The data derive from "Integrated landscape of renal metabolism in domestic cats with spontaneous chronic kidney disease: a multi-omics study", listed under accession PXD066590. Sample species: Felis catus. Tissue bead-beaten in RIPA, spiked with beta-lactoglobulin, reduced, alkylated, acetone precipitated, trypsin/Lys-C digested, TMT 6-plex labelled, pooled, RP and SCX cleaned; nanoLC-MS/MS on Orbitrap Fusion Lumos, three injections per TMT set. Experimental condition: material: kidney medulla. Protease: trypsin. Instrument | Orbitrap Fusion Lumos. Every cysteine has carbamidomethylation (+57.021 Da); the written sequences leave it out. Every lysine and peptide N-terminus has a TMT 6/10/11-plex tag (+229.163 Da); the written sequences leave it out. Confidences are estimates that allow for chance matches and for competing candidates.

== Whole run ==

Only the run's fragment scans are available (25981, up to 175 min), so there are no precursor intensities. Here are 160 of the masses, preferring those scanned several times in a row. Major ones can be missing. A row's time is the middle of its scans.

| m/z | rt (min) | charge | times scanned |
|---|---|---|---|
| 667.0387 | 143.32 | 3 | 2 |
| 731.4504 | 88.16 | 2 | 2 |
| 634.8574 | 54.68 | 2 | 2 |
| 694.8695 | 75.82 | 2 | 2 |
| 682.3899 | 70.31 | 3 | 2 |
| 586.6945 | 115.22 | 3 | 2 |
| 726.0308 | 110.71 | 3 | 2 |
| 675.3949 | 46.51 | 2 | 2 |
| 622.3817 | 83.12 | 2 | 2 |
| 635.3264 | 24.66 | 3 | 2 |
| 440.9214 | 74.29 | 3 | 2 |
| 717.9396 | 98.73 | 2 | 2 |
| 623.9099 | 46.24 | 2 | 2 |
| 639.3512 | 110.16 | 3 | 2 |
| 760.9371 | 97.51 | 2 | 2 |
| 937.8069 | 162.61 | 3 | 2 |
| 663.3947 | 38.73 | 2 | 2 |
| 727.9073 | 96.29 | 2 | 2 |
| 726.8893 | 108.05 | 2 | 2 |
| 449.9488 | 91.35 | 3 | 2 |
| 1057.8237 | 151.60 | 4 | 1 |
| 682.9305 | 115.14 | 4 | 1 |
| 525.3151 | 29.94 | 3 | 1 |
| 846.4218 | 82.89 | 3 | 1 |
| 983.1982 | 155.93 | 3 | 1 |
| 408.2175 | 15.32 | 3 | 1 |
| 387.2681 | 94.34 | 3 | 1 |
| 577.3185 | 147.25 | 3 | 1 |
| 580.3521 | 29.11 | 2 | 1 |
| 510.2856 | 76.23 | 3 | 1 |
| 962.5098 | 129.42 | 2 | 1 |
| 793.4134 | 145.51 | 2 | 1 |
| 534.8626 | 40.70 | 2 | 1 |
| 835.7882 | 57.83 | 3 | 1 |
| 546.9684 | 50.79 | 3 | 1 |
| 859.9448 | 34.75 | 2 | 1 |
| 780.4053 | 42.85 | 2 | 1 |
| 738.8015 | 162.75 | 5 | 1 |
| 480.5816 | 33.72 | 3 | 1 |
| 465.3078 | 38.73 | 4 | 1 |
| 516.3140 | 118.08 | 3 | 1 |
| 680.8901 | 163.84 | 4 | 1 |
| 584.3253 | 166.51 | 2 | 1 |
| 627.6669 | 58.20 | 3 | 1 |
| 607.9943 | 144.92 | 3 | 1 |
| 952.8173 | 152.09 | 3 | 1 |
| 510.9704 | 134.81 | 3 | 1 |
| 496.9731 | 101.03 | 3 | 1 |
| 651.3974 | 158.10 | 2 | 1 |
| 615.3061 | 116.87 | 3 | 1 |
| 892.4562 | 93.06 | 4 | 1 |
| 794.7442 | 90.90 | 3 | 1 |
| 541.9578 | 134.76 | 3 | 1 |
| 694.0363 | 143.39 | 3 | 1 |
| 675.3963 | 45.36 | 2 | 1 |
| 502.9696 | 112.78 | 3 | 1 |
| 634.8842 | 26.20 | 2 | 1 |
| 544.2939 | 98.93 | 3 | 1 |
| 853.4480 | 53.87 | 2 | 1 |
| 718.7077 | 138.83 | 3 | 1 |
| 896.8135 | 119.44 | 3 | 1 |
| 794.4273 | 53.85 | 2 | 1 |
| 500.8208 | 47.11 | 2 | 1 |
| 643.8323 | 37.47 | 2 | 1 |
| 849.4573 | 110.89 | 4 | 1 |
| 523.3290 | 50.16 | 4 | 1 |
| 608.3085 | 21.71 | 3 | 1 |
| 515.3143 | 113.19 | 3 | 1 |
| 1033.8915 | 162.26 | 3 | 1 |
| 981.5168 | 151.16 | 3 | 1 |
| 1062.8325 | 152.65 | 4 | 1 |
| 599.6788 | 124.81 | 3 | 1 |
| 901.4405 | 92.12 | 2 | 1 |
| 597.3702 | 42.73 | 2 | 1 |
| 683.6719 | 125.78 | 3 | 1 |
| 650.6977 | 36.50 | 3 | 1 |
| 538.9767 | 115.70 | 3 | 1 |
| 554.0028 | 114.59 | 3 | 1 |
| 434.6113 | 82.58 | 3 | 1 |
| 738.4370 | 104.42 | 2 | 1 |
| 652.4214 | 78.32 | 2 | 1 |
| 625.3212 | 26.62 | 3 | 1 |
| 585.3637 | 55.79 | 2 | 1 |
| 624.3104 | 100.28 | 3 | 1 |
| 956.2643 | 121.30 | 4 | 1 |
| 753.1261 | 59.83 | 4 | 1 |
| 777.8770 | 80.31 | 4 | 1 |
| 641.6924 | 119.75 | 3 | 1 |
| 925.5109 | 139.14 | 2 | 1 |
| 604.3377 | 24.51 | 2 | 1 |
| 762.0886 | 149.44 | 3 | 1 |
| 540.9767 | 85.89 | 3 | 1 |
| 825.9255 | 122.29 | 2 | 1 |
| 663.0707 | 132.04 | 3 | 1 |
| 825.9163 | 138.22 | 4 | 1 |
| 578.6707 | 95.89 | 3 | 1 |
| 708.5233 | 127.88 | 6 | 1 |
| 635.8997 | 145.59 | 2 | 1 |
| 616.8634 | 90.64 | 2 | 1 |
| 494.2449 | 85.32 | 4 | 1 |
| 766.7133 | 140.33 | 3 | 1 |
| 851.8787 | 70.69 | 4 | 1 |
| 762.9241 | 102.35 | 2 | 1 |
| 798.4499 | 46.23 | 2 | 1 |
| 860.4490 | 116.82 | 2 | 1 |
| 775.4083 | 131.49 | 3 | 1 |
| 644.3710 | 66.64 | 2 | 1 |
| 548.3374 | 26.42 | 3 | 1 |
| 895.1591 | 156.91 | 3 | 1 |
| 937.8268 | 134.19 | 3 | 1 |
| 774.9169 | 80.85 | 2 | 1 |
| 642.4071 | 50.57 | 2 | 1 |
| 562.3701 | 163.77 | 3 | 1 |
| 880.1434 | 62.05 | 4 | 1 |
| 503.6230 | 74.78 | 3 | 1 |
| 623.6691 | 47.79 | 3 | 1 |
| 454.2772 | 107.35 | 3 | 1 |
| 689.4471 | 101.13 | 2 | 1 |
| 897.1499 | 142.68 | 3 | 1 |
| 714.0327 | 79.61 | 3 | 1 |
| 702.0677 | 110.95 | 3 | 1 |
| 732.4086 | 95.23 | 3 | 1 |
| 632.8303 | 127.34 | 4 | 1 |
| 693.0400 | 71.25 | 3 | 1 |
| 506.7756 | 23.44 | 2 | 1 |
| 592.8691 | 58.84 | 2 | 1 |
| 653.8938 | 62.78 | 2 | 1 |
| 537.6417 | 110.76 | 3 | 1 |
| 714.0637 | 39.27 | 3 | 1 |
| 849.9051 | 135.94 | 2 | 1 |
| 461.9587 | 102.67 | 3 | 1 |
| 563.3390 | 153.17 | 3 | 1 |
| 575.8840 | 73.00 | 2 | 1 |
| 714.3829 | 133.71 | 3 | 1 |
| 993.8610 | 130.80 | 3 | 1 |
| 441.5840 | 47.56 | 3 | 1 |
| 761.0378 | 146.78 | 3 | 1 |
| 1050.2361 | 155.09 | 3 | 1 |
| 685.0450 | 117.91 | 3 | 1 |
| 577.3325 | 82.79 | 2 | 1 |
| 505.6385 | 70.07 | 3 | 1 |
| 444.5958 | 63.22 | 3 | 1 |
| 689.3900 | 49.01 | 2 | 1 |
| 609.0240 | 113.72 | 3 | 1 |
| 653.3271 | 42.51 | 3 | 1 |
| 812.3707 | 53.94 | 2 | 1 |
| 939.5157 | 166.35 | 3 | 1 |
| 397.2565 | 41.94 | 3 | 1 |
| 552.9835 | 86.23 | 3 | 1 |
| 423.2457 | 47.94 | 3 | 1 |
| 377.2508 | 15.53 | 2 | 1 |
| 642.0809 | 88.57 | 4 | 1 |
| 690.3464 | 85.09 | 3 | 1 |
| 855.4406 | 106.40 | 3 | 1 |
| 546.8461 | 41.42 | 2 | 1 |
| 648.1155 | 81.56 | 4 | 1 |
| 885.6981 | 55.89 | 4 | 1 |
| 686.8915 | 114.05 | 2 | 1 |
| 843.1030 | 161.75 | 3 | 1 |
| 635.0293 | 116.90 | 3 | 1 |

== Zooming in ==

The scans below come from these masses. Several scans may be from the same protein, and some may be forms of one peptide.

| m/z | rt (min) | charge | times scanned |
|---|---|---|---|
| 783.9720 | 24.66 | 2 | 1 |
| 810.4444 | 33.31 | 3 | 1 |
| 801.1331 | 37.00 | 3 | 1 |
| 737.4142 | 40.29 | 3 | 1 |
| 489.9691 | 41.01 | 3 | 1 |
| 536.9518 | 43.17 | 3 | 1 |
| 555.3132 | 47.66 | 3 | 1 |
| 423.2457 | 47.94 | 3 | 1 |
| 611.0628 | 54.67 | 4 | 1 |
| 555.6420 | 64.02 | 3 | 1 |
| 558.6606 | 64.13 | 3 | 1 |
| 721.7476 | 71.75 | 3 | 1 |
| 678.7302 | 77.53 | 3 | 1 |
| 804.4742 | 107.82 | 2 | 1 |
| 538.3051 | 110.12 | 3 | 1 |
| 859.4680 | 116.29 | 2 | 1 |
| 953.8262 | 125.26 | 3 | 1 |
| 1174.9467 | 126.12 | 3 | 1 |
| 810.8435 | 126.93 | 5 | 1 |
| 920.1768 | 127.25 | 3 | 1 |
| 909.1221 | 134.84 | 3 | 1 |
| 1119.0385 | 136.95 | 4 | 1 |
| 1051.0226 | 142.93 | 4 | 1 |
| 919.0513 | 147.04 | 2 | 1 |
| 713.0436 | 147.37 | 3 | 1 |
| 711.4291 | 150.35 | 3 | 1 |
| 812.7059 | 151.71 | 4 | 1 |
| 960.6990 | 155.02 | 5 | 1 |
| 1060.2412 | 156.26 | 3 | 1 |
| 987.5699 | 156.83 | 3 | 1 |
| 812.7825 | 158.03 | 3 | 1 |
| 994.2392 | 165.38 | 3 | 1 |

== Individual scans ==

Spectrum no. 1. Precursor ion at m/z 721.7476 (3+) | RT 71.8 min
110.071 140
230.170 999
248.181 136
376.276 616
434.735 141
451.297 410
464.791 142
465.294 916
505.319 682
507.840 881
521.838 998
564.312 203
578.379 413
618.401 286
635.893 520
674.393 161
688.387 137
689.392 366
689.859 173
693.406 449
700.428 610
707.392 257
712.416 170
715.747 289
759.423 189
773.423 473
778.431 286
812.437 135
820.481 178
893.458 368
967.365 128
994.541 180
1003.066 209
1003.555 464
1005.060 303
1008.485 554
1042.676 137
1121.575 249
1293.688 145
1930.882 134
Putative IDs: {"KAPSSLIDDCIEK": "99%"}
From: TBC1 domain family member 4 (TBC1D4, A0ABI7W380)
Fragment matches:
376.276: y1
505.319: y2
618.401: y3
778.431: y4
893.458: y5
1008.485: y6
1121.575: y7
465.294: b5++
1042.676: b6
521.838: b6++
578.379: b7++
635.893: b8++
693.406: b9++
773.423: b10++
715.747: precursor-H2O+++
230.170: tag ion

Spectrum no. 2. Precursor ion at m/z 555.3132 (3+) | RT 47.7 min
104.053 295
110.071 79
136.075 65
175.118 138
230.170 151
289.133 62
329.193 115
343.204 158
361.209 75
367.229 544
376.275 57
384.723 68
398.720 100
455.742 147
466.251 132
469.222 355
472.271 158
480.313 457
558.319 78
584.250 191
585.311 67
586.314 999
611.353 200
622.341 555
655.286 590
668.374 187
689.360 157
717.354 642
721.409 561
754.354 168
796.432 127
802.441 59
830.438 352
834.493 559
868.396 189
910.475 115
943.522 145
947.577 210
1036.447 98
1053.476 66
Putative IDs: {"AGNNMLLVGVHGPR": "99%"}
From: Calponin-homology (CH) domain-containing protein (FLNA, A0ABI7VSR4)
Fragment matches:
175.118: y1
329.193: y3
466.251: y4
622.341: y6
721.409: y7
361.209: y7++
834.493: y8
947.577: y9
472.271: b3
586.314: b4
717.354: b5
830.438: b6
943.522: b7
668.374: b11++
558.319: a4
689.360: a5
802.441: a6
104.053: immonium M
110.071: immonium H
230.170: tag ion
Likely co-fragmented peptide: HIMGQNVADYMR (3+, m/z 555.28): y3 469.222, b2 480.313, y4 584.250, b3 611.353, y5 655.286, y6 754.354, b5 796.432, y7 868.396, b6 910.475, y9 1053.476

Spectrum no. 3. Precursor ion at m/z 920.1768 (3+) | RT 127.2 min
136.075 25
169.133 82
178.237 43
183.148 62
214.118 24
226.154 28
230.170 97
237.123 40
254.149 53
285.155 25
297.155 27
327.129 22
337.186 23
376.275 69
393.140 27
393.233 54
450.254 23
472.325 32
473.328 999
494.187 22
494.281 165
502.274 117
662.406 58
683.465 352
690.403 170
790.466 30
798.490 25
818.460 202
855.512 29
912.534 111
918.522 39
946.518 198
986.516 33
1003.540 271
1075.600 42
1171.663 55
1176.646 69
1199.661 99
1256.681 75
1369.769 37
Putative IDs: {"YTPVQQGPVGINVTYGGDPIPK": "99%"}
From: Calponin-homology (CH) domain-containing protein (FLNA, A0ABI7VSR4)
Fragment matches:
376.275: y1
473.328: y2
683.465: y4
798.490: y5
855.512: y6
912.534: y7
1075.600: y8
1176.646: y9
393.233: b1
494.281: b2
690.403: b4
818.460: b5
946.518: b6
1003.540: b7
1199.661: b9
1256.681: b10
1369.769: b11
986.516: b7-NH3
662.406: a4
790.466: a5
918.522: a6
1171.663: a9
214.118: int. NV
254.149: int. GPV
285.155: int. GIN
327.129: int. GGDP
393.140: int. YGGD
136.075: immonium Y
230.170: tag ion

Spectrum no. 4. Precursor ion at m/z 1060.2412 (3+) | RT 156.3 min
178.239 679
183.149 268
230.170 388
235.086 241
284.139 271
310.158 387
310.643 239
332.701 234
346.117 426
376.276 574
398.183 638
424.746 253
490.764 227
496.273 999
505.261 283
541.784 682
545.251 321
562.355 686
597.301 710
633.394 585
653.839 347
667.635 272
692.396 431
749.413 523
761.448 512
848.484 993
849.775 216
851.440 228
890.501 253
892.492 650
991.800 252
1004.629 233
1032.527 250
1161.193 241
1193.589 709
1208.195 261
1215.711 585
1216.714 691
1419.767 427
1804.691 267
Putative IDs: {"HEPVGVCGQIIPWNFPLLMQAWK": "99%"}
From: Aldehyde dehydrogenase domain-containing protein (ALDH2, A0ABI8ADG5)
Fragment matches:
376.276: y1
562.355: y2
633.394: y3
761.448: y4
892.492: y5
1215.711: y8
496.273: b2
692.396: b4
749.413: b5
848.484: b6
424.746: b6++
1193.589: b9
597.301: b9++
653.839: b10++
1419.767: b11
284.139: int. PW
346.117: int. CGQ
398.183: int. PWN
545.251: int. PWNF
230.170: tag ion
1216.714: y8 M+1

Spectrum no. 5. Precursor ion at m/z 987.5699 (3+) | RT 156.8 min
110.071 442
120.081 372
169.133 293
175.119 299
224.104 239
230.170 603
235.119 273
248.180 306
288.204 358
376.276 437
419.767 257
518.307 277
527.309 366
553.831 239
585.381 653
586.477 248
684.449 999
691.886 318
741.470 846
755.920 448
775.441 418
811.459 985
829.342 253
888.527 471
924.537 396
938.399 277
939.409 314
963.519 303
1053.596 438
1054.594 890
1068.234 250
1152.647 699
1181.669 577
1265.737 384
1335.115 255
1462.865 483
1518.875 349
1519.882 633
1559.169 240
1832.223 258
Putative IDs: not identified
Several fragments fit a peptide of similar m/z: LIEVGPSGAQFLGPVIVEIPHFAALR (3+, m/z 987.24): y1 175.119, y2 288.204, b3 585.381, b4 684.449, b5 741.470, y7 811.459, y8 924.537, y10 1152.647, b10 1181.669, y11 1265.737, y14 1518.875

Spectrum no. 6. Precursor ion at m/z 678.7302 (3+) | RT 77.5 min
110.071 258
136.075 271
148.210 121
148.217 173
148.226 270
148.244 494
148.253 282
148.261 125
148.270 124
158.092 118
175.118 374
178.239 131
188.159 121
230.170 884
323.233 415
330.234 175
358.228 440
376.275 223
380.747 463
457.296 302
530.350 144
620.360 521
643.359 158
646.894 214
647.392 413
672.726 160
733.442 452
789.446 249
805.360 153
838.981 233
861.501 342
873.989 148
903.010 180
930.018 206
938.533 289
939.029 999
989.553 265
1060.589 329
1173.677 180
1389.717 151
Putative IDs: {"QVYIQLANDDKIR": "99%"}
From: Transcription factor A, mitochondrial (TFAM, A0ABI7ZCS7)
Fragment matches:
175.118: y1
323.233: y3++
380.747: y4++
989.553: y6
1060.589: y7
1173.677: y8
789.446: y11++
838.981: y12++
358.228: b1
457.296: b2
620.360: b3
733.442: b4
861.501: b5
1389.717: b10
873.989: b11++
158.092: y1-NH3
330.234: a1
672.726: precursor-H2O+++
136.075: immonium Y
230.170: tag ion

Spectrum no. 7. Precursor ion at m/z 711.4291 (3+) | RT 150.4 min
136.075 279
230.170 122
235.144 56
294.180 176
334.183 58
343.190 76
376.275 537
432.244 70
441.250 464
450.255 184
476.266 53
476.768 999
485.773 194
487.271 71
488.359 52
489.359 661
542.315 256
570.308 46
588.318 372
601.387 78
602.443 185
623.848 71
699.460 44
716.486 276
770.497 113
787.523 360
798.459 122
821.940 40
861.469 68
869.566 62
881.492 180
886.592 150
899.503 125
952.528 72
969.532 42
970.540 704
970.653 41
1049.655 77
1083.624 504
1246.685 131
Putative IDs: {"EQTPLTALYVANLIK": "99%"}
From: Aldehyde dehydrogenase domain-containing protein (ALDH2, A0ABI8ADG5)
Fragment matches:
376.275: y1
489.359: y2
602.443: y3
716.486: y4
787.523: y5
886.592: y6
1049.655: y7
487.271: b2
588.318: b3
798.459: b5
899.503: b6
970.540: b7
1083.624: b8
1246.685: b9
699.460: y4-NH3
770.497: y5-NH3
869.566: y6-NH3
570.308: b3-H2O
881.492: b6-H2O
952.528: b7-H2O
136.075: immonium Y
230.170: tag ion

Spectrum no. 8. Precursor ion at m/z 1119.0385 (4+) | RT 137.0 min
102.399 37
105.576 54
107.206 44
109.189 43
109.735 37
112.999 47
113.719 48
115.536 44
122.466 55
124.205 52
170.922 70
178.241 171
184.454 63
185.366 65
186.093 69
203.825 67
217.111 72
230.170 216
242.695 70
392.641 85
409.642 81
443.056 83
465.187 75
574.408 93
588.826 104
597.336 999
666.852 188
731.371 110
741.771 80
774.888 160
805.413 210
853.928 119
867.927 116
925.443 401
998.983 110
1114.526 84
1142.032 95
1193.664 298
Putative IDs: {"GCNIKGEDESWDFGTGAGFYVDATEDPWKTNYR": "90%"}
From: S-formylglutathione hydrolase (ESD, A0ABI7ZFB1)
Fragment matches:
1193.664: y7
597.336: y7++
805.413: y11++
666.852: b8++
731.371: b9++
774.888: b10++
867.927: b11++
925.443: b12++
998.983: b13++
1142.032: b17++
588.826: y7-NH3++
853.928: y12-H2O++
1114.526: precursor-H2O++++
230.170: tag ion

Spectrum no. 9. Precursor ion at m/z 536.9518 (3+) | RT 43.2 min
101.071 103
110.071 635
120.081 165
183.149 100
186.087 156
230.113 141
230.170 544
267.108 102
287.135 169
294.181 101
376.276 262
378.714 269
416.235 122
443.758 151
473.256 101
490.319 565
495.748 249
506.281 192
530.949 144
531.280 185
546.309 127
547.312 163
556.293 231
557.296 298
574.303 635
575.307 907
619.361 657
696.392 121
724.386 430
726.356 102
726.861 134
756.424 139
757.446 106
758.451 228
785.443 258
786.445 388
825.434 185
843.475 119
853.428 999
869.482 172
Putative IDs: {"FEAFEHENK": "99%"}
From: Vacuolar protein sorting-associated protein 29 (VPS29, A0ABI8AEP5)
Fragment matches:
376.276: y1
490.319: y2
619.361: y3
756.424: y4
378.714: y4++
506.281: b2
724.386: b4
853.428: b5
495.748: b6++
696.392: a4
825.434: a5
530.949: precursor-H2O+++
531.280: precursor-NH3+++
267.108: int. EH
110.071: immonium H
120.081: immonium F
230.170: tag ion

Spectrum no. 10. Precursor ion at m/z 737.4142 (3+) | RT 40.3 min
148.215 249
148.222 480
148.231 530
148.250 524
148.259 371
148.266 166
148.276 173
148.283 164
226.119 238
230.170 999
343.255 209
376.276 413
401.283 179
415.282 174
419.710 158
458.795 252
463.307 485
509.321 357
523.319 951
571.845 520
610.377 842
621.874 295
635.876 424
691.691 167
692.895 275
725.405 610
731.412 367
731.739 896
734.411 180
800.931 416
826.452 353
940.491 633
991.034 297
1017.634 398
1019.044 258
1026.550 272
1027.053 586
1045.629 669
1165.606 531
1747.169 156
Putative IDs: {"LKESEPQNTDFSK": "99%"}
From: Pleckstrin homology domain containing A5 (PLEKHA5, A0ABI7Y2F1)
Fragment matches:
376.276: y1
463.307: y2
610.377: y3
725.405: y4
826.452: y5
940.491: y6
1165.606: y8
343.255: b1
415.282: b3++
458.795: b4++
1045.629: b5
523.319: b5++
571.845: b6++
635.876: b7++
692.895: b8++
800.931: b10++
734.411: b9-H2O++
1017.634: a5
731.412: precursor-H2O+++
731.739: precursor-NH3+++
226.119: int. PQ
230.170: tag ion

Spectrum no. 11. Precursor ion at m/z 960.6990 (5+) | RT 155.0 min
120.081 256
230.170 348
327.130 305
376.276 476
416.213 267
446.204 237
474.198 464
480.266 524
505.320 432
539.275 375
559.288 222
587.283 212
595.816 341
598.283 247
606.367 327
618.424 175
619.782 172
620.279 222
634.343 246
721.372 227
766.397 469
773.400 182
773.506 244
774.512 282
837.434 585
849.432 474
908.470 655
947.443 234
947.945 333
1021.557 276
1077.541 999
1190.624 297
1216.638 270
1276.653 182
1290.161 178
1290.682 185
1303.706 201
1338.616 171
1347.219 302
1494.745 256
Putative IDs: {"SYPGSQLDILIDQGKDDQFLSDGQLLPDNFIAACTEK": "90%"}
From: S-formylglutathione hydrolase (ESD, A0ABI7ZFB1)
Fragment matches:
376.276: y1
505.320: y2
606.367: y3
766.397: y4
837.434: y5
908.470: y6
1021.557: y7
1494.745: y11
480.266: b2
634.343: b4
721.372: b5
849.432: b6
1077.541: b8
1190.624: b9
1303.706: b10
1216.638: b18++
327.130: int. PDN
474.198: int. PDNF
587.283: int. PDNFI
598.283: int. PGSQLD
120.081: immonium F
230.170: tag ion

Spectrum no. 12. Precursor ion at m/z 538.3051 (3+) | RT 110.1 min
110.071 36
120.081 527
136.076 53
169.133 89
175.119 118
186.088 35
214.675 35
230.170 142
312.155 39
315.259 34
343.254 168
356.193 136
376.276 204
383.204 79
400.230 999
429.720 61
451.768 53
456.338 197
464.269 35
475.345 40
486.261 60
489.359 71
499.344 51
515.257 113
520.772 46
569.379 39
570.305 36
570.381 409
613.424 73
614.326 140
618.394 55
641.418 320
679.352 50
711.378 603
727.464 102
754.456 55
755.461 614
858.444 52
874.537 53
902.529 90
Putative IDs: {"LINANFPVDPQR": "99%"}
From: S-formylglutathione hydrolase (ESD, A0ABI7ZFB1)
Fragment matches:
175.119: y1
400.230: y3
515.257: y4
614.326: y5
711.378: y6
356.193: y6++
858.444: y7
343.254: b1
456.338: b2
570.381: b3
641.418: b4
755.461: b5
902.529: b6
383.204: y3-NH3
315.259: a1
613.424: a4
727.464: a5
874.537: a6
186.088: int. NA
312.155: int. PVD
120.081: immonium F
230.170: tag ion

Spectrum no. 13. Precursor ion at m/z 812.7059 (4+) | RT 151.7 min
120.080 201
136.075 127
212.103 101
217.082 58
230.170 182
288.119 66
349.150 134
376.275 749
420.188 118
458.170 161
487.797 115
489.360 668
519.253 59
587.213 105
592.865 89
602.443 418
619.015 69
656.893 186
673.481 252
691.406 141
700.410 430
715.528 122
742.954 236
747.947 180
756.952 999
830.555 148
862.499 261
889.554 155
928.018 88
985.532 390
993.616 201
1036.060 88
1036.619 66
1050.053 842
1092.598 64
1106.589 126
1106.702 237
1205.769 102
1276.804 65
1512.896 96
Putative IDs: {"LCNKPIQSLPNMDEIFSEALLK": "99%"}
From: Peroxisomal bifunctional enzyme (EHHADH, A0ABI8A615)
Fragment matches:
376.275: y1
489.360: y2
602.443: y3
673.481: y4
889.554: y6
1036.619: y7
487.797: b4++
592.865: b6++
656.893: b7++
700.410: b8++
1512.896: b9
756.952: b9++
862.499: b11++
928.018: b12++
985.532: b13++
1050.053: b14++
1106.589: b15++
691.406: b8-H2O++
747.947: b9-H2O++
212.103: int. PN
217.082: int. SE
288.119: int. SEA
458.170: int. PNMD
587.213: int. PNMDE
120.080: immonium F
230.170: tag ion

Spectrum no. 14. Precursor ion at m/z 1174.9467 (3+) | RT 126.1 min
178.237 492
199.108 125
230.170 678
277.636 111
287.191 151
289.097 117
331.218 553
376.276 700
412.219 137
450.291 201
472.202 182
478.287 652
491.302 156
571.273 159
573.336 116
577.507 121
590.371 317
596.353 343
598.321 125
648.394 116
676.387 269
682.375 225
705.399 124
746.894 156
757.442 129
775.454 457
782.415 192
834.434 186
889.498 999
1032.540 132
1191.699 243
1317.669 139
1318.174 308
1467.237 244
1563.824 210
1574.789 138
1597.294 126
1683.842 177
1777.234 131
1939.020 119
Putative IDs: {"TFPTVNPSTGEVICQVAEGDKEDVDK": "99%"}
From: Aldehyde dehydrogenase domain-containing protein (ALDH2, A0ABI8ADG5)
Fragment matches:
376.276: y1
491.302: y2
590.371: y3
705.399: y4
834.434: y5
1191.699: y6
596.353: y6++
682.375: y8++
746.894: y9++
1563.824: y10
782.415: y10++
1032.540: y14++
1317.669: y20++
331.218: b1
478.287: b2
676.387: b4
775.454: b5
889.498: b6
1467.237: b23++
757.442: b5-H2O
450.291: a2
648.394: a4
199.108: int. PT
289.097: int. CQ
412.219: int. PTVN
472.202: int. PSTGE
571.273: int. PSTGEV
230.170: tag ion
1318.174: y20++ M+1

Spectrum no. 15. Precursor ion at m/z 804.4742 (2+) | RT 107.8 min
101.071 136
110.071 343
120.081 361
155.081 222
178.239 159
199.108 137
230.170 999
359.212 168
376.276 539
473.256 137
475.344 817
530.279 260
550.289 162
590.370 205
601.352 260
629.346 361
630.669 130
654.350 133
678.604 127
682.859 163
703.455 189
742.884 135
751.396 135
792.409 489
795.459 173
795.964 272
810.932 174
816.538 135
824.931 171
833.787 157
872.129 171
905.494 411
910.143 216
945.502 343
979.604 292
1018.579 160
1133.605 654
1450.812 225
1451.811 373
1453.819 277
Putative IDs: {"ENGVYLIDVK": "99%"}
From: Calponin-homology (CH) domain-containing protein (FLNA, A0ABI7VSR4)
Fragment matches:
376.276: y1
475.344: y2
590.370: y3
703.455: y4
816.538: y5
979.604: y6
359.212: b1
473.256: b2
530.279: b3
629.346: b4
792.409: b5
905.494: b6
1018.579: b7
1133.605: b8
601.352: a4
795.964: precursor-NH3++
230.170: tag ion

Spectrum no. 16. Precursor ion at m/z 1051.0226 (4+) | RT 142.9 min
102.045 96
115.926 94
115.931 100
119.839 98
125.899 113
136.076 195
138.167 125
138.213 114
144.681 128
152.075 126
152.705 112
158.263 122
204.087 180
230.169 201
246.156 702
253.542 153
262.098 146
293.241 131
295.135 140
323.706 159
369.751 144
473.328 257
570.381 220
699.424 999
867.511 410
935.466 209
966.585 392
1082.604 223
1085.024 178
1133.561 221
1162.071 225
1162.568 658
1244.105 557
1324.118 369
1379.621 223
Putative IDs: {"LQVEPAVDTSGVQCYGPGIEGQGVFREATTEFSVDAR selected as M+2": "90%"}
From: Calponin-homology (CH) domain-containing protein (FLNA, A0ABI7VSR4)
Fragment matches:
246.156: y2
935.466: y17++
1085.024: y20++
1133.561: y21++
1162.071: y22++
570.381: b3
699.424: b4
867.511: b6
966.585: b7
136.076: immonium Y
230.169: tag ion
1162.568: y22++ M+1

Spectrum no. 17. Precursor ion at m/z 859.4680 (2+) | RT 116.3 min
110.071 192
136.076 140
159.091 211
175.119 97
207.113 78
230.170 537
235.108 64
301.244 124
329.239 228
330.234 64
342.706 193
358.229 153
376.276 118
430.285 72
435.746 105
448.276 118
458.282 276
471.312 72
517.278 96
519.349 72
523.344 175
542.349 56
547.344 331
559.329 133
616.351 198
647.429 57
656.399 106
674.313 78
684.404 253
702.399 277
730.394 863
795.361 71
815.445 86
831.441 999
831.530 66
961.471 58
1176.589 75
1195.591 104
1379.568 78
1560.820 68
Putative IDs: {"QLANYNFDFK": "90%"}
From: Phosphatidylserine lipase ABHD16A (ABHD16A, A0ABI7ZHX2)
Fragment matches:
376.276: y1
523.344: y2
1176.589: y7
358.229: b1
471.312: b2
542.349: b3
656.399: b4
1195.591: b8
330.234: a1
136.076: immonium Y
230.170: tag ion

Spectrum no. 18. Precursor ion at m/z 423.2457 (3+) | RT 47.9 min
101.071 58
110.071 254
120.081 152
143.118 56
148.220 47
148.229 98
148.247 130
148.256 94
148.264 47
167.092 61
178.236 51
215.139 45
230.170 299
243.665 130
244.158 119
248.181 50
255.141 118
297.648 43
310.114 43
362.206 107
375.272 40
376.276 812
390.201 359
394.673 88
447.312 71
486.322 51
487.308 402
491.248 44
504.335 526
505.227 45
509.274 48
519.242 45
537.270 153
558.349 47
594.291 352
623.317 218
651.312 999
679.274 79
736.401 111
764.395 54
Putative IDs: {"CFGGLQK": "99%"}
From: S-formylglutathione hydrolase (ESD, A0ABI7ZFB1)
Fragment matches:
376.276: y1
504.335: y2
390.201: b1
537.270: b2
594.291: b3
651.312: b4
764.395: b5
486.322: y2-H2O
487.308: y2-NH3
244.158: y2-NH3++
362.206: a1
509.274: a2
623.317: a4
736.401: a5
101.071: immonium Q
120.081: immonium F
230.170: tag ion

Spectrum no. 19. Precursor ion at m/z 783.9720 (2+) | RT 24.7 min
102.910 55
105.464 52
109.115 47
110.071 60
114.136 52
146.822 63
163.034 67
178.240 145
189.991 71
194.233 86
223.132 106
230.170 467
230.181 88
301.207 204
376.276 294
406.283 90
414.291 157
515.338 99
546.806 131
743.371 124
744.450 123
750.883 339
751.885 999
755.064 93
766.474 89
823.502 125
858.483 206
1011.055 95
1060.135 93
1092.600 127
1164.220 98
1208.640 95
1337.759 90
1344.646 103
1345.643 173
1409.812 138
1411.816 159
Putative IDs: {"ALTQTGGPHVK": "99%"}
From: Calponin-homology (CH) domain-containing protein (FLNA, A0ABI7VSR4)
Fragment matches:
376.276: y1
766.474: y5
823.502: y6
301.207: b1
414.291: b2
515.338: b3
744.450: b5
858.483: b7
1092.600: b9
546.806: b9++
110.071: immonium H
230.170: tag ion

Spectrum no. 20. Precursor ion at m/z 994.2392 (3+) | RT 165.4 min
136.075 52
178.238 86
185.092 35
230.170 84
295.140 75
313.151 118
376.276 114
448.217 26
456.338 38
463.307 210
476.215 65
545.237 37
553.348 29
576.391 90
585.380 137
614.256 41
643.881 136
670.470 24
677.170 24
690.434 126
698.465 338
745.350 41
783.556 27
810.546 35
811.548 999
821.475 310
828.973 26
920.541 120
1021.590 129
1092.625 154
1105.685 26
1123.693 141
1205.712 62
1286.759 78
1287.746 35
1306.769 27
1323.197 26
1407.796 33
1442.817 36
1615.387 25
Putative IDs: {"LLEIIPSQYSSLTTIATVMNLSK": "99%"}
From: Peroxisomal bifunctional enzyme (EHHADH, A0ABI8A615)
Fragment matches:
376.276: y1
463.307: y2
576.391: y3
690.434: y4
821.475: y5
920.541: y6
1021.590: y7
1092.625: y8
1205.712: y9
1306.769: y10
1407.796: y11
456.338: b2
585.380: b3
698.465: b4
811.548: b5
1123.693: b8
1286.759: b9
1105.685: b8-H2O
1442.817: b11-H2O
670.470: a4
783.556: a5
185.092: int. PS
295.140: int. PSQ-H2O
313.151: int. PSQ
476.215: int. PSQY
136.075: immonium Y
230.170: tag ion

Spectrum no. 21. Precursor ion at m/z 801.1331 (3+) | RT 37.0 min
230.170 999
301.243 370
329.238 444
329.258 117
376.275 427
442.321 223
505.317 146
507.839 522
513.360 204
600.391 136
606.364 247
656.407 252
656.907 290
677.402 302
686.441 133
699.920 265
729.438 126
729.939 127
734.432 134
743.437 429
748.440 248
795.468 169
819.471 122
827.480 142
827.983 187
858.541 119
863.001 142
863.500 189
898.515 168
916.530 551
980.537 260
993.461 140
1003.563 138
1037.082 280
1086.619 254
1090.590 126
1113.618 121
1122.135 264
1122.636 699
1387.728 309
Putative IDs: {"VLASGKPAESSPAAATEK": "99%"}
From: NADH dehydrogenase [ubiquinone] 1 alpha subcomplex subunit 7 (A0ABI8ASG2)
Fragment matches:
376.275: y1
505.317: y2
606.364: y3
677.402: y4
748.440: y5
819.471: y6
916.530: y7
1003.563: y8
1090.590: y9
1387.728: y12
980.537: y16++
1037.082: y17++
329.238: b1
442.321: b2
513.360: b3
600.391: b4
507.839: b6++
656.407: b9++
699.920: b10++
743.437: b11++
827.480: b13++
863.001: b14++
898.515: b15++
734.432: b11-H2O++
301.243: a1
230.170: tag ion
656.907: b9++ M+1
827.983: b13++ M+1
863.500: b14++ M+1

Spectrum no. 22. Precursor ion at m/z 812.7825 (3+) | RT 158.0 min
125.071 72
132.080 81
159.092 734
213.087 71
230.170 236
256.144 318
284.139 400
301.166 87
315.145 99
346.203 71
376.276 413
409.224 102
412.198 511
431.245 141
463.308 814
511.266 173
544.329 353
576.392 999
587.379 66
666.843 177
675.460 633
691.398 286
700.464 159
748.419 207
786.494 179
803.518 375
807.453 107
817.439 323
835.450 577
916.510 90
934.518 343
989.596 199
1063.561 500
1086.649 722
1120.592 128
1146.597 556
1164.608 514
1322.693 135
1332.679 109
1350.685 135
Putative IDs: {"NSLFGSVETWPWQVLSK": "99%"}
From: Heme-binding protein 1 (HEBP1, A0ABI7ZAY5)
Fragment matches:
376.276: y1
463.308: y2
576.392: y3
675.460: y4
803.518: y5
989.596: y6
1086.649: y7
431.245: b2
544.329: b3
691.398: b4
748.419: b5
835.450: b6
934.518: b7
1063.561: b8
1164.608: b9
1350.685: b10
786.494: y5-NH3
817.439: b6-H2O
916.510: b7-H2O
1146.597: b9-H2O
1332.679: b10-H2O
807.453: a6
1322.693: a10
256.144: int. WP-CO
284.139: int. WP
315.145: int. WQ
412.198: int. PWQ
511.266: int. PWQV
159.092: immonium W
230.170: tag ion

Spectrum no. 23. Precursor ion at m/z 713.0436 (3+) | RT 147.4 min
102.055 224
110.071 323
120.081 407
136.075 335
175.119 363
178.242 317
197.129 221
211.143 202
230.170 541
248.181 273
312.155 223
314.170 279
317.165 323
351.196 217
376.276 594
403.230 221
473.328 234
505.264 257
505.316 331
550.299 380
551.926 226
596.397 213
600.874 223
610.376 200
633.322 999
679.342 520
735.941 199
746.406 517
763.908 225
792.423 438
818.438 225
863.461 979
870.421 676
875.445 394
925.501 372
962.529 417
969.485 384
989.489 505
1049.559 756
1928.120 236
Putative IDs: {"QM[Oxidation]QLENVSVALEFLDR": "99%"}
From: Calponin-homology (CH) domain-containing protein (FLNA, A0ABI7VSR4)
Fragment matches:
175.119: y1
403.230: y3
550.299: y4
679.342: y5
792.423: y6
863.461: y7
962.529: y8
1049.559: y9
505.264: b2
633.322: b3
746.406: b4
875.445: b5
989.489: b6
314.170: int. ALE
102.055: immonium E
120.081: immonium F
230.170: tag ion

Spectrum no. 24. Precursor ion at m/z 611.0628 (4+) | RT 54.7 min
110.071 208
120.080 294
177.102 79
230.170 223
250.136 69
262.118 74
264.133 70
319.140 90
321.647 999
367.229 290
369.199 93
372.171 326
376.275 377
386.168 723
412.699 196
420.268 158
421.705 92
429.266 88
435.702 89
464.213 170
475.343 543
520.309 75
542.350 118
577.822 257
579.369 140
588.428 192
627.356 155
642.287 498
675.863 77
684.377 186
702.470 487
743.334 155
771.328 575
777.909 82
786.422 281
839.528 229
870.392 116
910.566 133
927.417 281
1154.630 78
Putative IDs: {"HCDEVGFNVDEAHNIVK": "99%"}
From: Dynein light chain Tctex-type 3 (DYNLT3, A0ABI7VVF4)
Fragment matches:
376.275: y1
475.343: y2
588.428: y3
702.470: y4
839.528: y5
420.268: y5++
910.566: y6
520.309: y7++
1154.630: y8
577.822: y8++
627.356: y9++
684.377: y10++
786.422: y12++
367.229: b1
264.133: b2++
642.287: b3
321.647: b3++
771.328: b4
386.168: b4++
870.392: b5
435.702: b5++
927.417: b6
464.213: b6++
675.863: y10-NH3++
777.909: y12-NH3++
743.334: a4
262.118: int. FN
319.140: int. GFN
110.071: immonium H
120.080: immonium F
230.170: tag ion

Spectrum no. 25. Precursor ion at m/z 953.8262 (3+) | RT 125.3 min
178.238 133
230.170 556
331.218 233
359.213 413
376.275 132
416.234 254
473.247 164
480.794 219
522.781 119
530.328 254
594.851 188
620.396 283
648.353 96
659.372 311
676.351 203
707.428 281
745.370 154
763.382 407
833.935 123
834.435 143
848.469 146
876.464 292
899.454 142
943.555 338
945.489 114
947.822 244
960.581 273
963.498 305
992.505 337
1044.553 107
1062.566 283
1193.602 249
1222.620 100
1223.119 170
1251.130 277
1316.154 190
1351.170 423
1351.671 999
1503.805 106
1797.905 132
Putative IDs: {"EGPYSISVMYGEEEVPRSPFK": "99%"}
From: Calponin-homology (CH) domain-containing protein (FLNA, A0ABI7VSR4)
Fragment matches:
376.275: y1
620.396: y3
707.428: y4
960.581: y6
480.794: y6++
530.328: y7++
594.851: y8++
659.372: y9++
1503.805: y11
833.935: y12++
1797.905: y13
899.454: y13++
992.505: y15++
1222.620: y19++
1251.130: y20++
359.213: b1
416.234: b2
676.351: b4
763.382: b5
876.464: b6
963.498: b7
1062.566: b8
1193.602: b9
943.555: y6-NH3
745.370: b5-H2O
945.489: b7-H2O
1044.553: b8-H2O
331.218: a1
648.353: a4
848.469: a6
947.822: precursor-H2O+++
230.170: tag ion
834.435: y12++ M+1
1223.119: y19++ M+1

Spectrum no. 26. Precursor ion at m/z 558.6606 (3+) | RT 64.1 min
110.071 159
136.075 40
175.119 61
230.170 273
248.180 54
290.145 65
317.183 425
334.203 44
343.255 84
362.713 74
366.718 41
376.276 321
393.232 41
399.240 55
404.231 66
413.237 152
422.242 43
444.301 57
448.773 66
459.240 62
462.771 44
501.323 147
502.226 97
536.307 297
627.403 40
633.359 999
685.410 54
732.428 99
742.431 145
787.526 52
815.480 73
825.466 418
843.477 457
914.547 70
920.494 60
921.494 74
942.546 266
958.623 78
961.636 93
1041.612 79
Putative IDs: {"ITGPSGTVVPCK": "99%"}
From: Calponin-homology (CH) domain-containing protein (FLNA, A0ABI7VSR4)
Fragment matches:
376.276: y1
536.307: y2
633.359: y3
317.183: y3++
732.428: y4
366.718: y4++
343.255: b1
444.301: b2
501.323: b3
685.410: b5
742.431: b6
843.477: b7
942.546: b8
1041.612: b9
825.466: b7-H2O
815.480: a7
914.547: a8
230.170: tag ion

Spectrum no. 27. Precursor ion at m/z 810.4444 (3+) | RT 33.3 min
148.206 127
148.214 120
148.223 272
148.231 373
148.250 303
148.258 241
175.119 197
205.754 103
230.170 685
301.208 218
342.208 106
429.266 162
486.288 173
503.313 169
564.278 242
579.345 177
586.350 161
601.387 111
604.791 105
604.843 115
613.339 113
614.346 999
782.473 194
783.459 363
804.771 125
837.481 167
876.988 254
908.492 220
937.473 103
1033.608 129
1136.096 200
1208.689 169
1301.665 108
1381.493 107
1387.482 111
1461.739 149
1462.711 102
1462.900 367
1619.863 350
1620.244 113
Putative IDs: {"AQGQPVPGQESSKIPYER": "99%"}
From: Protein transport protein Sec31A (SEC31A, A0ABI7YAX8)
Fragment matches:
175.119: y1
564.278: y4
1208.689: y8
604.843: y8++
1619.863: y12
908.492: y14++
301.208: b1
429.266: b2
486.288: b3
614.346: b4
876.988: b13++
586.350: a4
804.771: precursor-NH3+++
230.170: tag ion

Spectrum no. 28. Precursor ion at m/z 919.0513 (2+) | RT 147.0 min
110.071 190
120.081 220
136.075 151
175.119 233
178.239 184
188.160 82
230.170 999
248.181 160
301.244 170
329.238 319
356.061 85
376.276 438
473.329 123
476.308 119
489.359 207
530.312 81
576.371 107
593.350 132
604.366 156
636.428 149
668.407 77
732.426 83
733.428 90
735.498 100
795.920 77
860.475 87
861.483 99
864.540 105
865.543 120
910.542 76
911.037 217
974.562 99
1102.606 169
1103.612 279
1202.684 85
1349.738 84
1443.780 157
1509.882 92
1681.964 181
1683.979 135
Putative IDs: {"VFQQQLEVFLK": "99%"}
From: Betaine--homocysteine S-methyltransferase 1 (BHMT, A0ABI7YFE4)
Fragment matches:
376.276: y1
489.359: y2
636.428: y3
735.498: y4
864.540: y5
329.238: b1
476.308: b2
604.366: b3
732.426: b4
860.475: b5
1102.606: b7
301.244: a1
576.371: a3
910.542: precursor-NH3++
120.081: immonium F
230.170: tag ion

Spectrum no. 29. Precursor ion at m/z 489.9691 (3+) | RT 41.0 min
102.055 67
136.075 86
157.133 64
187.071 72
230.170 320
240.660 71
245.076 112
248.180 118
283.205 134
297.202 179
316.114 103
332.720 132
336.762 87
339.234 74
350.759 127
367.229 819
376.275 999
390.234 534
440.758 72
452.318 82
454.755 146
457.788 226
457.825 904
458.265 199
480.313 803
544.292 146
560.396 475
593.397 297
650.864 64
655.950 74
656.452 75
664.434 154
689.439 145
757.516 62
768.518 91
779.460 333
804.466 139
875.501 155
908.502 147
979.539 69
Putative IDs: {"HILADEALK": "99%"}
From: Peroxisomal bifunctional enzyme (EHHADH, A0ABI8A615)
Fragment matches:
376.275: y1
560.396: y3
689.439: y4
804.466: y5
875.501: y6
367.229: b1
480.313: b2
240.660: b2++
593.397: b3
297.202: b3++
664.434: b4
332.720: b4++
779.460: b5
390.234: b5++
908.502: b6
454.755: b6++
979.539: b7
339.234: a1
452.318: a2
187.071: int. AD
245.076: int. DE
316.114: int. ADE
102.055: immonium E
230.170: tag ion

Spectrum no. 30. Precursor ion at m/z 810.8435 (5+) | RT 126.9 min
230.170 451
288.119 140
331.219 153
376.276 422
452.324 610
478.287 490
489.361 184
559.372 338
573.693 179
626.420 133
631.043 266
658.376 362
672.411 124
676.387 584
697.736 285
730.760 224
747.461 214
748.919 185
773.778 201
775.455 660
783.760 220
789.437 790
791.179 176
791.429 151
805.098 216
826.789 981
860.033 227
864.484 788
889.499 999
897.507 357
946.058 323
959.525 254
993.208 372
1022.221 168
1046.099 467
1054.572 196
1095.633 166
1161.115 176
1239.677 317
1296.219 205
Against scan 14, this peptide measures about 527.36 Da heavier. Recurring here: scan 14's b1, b2, b4, b5, b6 and y1. Shifted by that mass, divided by the ion's charge: scan 14's y6++ to 860.033 (y9++ here), y8++ to 946.058 (y11++ here), y10++ to 1046.099 (y13++ here), y14++ to 1296.219 (y17++ here).
Putative IDs: {"TFPTVNPSTGEVICQVAEGDKEDVDKAVK": "99%"}
From: Aldehyde dehydrogenase domain-containing protein (ALDH2, A0ABI8ADG5)
Fragment matches:
376.276: y1
452.324: y4++
559.372: y6++
860.033: y9++
573.693: y9+++
946.058: y11++
631.043: y11+++
1046.099: y13++
697.736: y13+++
1095.633: y14++
730.760: y14+++
1239.677: y16++
826.789: y16+++
1296.219: y17++
864.484: y17+++
897.507: y18+++
959.525: y20+++
993.208: y21+++
1022.221: y22+++
1054.572: y23+++
331.219: b1
478.287: b2
676.387: b4
775.455: b5
889.499: b6
658.376: b4-H2O
747.461: a5
288.119: int. TGE
230.170: tag ion

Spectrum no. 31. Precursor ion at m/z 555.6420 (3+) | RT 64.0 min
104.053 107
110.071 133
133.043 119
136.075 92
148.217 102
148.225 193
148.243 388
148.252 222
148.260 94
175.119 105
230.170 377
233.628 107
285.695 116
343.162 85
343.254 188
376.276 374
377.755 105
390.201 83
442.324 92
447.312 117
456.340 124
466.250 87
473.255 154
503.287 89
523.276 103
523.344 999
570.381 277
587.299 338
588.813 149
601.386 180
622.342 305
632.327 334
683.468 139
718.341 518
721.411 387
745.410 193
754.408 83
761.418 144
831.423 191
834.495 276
Against scan 2, this peptide measures about 0.99 Da heavier. Recurring here: scan 2's y1, y4, y6, y7 and y8. Shifted by that mass: scan 2's b3 to 473.255, b4 to 587.299, b5 to 718.341, b6 to 831.423.
Putative IDs: {"AGN[Deamidated]NMLLVGVHGPR": "95%"}
From: Calponin-homology (CH) domain-containing protein (FLNA, A0ABI7VSR4)
Fragment matches:
175.119: y1
466.250: y4
233.628: y4++
622.342: y6
721.411: y7
834.495: y8
473.255: b3
587.299: b4
718.341: b5
831.423: b6
104.053: immonium M
110.071: immonium H
230.170: tag ion

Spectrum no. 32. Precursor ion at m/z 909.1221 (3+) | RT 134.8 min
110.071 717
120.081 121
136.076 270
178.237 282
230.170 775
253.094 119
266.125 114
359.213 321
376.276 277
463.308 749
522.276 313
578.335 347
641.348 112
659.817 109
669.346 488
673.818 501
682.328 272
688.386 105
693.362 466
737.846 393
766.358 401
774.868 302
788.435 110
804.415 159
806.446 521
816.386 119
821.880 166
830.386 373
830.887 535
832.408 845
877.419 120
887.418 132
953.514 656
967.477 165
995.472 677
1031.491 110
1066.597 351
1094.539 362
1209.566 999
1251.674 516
Putative IDs: {"EYFYYVDHQGQLFLDDSK": "99%"}
From: Uncharacterized protein (A0ABI7VSJ7)
Fragment matches:
376.276: y1
463.308: y2
578.335: y3
693.362: y4
806.446: y5
953.514: y6
1066.597: y7
1251.674: y9
359.213: b1
522.276: b2
669.346: b3
832.408: b4
995.472: b5
1094.539: b6
1209.566: b7
673.818: b8++
737.846: b9++
766.358: b10++
830.386: b11++
788.435: y5-H2O
821.880: b11-NH3++
641.348: a3
804.415: a4
967.477: a5
253.094: int. DH
266.125: int. HQ
110.071: immonium H
120.081: immonium F
136.076: immonium Y
230.170: tag ion
830.887: b11++ M+1

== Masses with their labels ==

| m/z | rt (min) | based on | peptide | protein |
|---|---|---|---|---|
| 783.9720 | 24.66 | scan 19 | ALTQTGGPHVK | FLNA |
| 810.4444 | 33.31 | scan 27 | AQGQPVPGQESSKIPYER | SEC31A |
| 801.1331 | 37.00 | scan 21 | VLASGKPAESSPAAATEK | NADH dehydrogenase [ubiquinone] 1 alpha subcomplex subunit 7 (A0ABI8ASG2) |
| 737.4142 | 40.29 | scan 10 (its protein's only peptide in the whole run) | LKESEPQNTDFSK | PLEKHA5 (rests on one peptide) |
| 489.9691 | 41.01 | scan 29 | HILADEALK | EHHADH |
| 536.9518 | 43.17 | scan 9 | FEAFEHENK | VPS29 |
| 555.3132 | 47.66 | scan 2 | AGNNMLLVGVHGPR | FLNA |
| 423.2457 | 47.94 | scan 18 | CFGGLQK | ESD |
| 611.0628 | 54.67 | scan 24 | HCDEVGFNVDEAHNIVK | DYNLT3 |
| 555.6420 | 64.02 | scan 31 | AGN[Deamidated]NMLLVGVHGPR | FLNA |
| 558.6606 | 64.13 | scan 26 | ITGPSGTVVPCK | FLNA |
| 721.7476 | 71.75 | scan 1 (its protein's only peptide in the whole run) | KAPSSLIDDCIEK | TBC1D4 (rests on one peptide) |
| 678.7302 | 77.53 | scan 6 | QVYIQLANDDKIR | TFAM |
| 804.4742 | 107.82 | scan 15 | ENGVYLIDVK | FLNA |
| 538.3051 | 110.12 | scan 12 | LINANFPVDPQR | ESD |
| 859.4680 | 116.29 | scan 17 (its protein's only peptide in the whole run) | QLANYNFDFK | ABHD16A (rests on one peptide) |
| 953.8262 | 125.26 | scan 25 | EGPYSISVMYGEEEVPRSPFK | FLNA |
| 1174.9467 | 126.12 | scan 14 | TFPTVNPSTGEVICQVAEGDKEDVDK | ALDH2 |
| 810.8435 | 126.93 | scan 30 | TFPTVNPSTGEVICQVAEGDKEDVDKAVK | ALDH2 |
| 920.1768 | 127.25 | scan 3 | YTPVQQGPVGINVTYGGDPIPK | FLNA |
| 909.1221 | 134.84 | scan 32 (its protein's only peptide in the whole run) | EYFYYVDHQGQLFLDDSK | Uncharacterized protein (A0ABI7VSJ7) (rests on one peptide) |
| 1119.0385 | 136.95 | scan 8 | GCNIKGEDESWDFGTGAGFYVDATEDPWKTNYR | ESD |
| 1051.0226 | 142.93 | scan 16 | LQVEPAVDTSGVQCYGPGIEGQGVFREATTEFSVDAR selected as M+2 | FLNA |
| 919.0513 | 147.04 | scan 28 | VFQQQLEVFLK | BHMT |
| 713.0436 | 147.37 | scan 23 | QM[Oxidation]QLENVSVALEFLDR | FLNA |
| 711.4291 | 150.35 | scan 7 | EQTPLTALYVANLIK | ALDH2 |
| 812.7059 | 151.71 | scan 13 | LCNKPIQSLPNMDEIFSEALLK | EHHADH |
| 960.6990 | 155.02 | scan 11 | SYPGSQLDILIDQGKDDQFLSDGQLLPDNFIAACTEK | ESD |
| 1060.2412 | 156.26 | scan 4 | HEPVGVCGQIIPWNFPLLMQAWK | ALDH2 |
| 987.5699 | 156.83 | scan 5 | unknown | - |
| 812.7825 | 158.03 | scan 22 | NSLFGSVETWPWQVLSK | HEBP1 |
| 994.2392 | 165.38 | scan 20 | LLEIIPSQYSSLTTIATVMNLSK | EHHADH |

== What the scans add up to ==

- Scans 2, 3, 15, 16, 19, 23, 25, 26 and 31: 8 peptides of Calponin-homology (CH) domain-containing protein (FLNA, A0ABI7VSR4). These scans cover residues 101-116, 937-958, 1008-1019, 1247-1294, 1516-1536, 2396-2405 and 2585-2598 of its 2647 residues.
- Scans 4, 7, 14 and 30: 4 peptides of Aldehyde dehydrogenase domain-containing protein (ALDH2, A0ABI8ADG5). These scans cover residues 53-81, 173-195 and 212-226 of its 596 residues.
- Scans 8, 11, 12 and 18: 4 peptides of S-formylglutathione hydrolase (ESD, A0ABI7ZFB1). These scans cover residues 11-17, 87-119, 131-142 and 210-246 of its 282 residues.
- Scans 13, 20 and 29: 3 peptides of Peroxisomal bifunctional enzyme (EHHADH, A0ABI8A615). These scans cover residues 240-248, 281-302 and 525-547 of its 806 residues.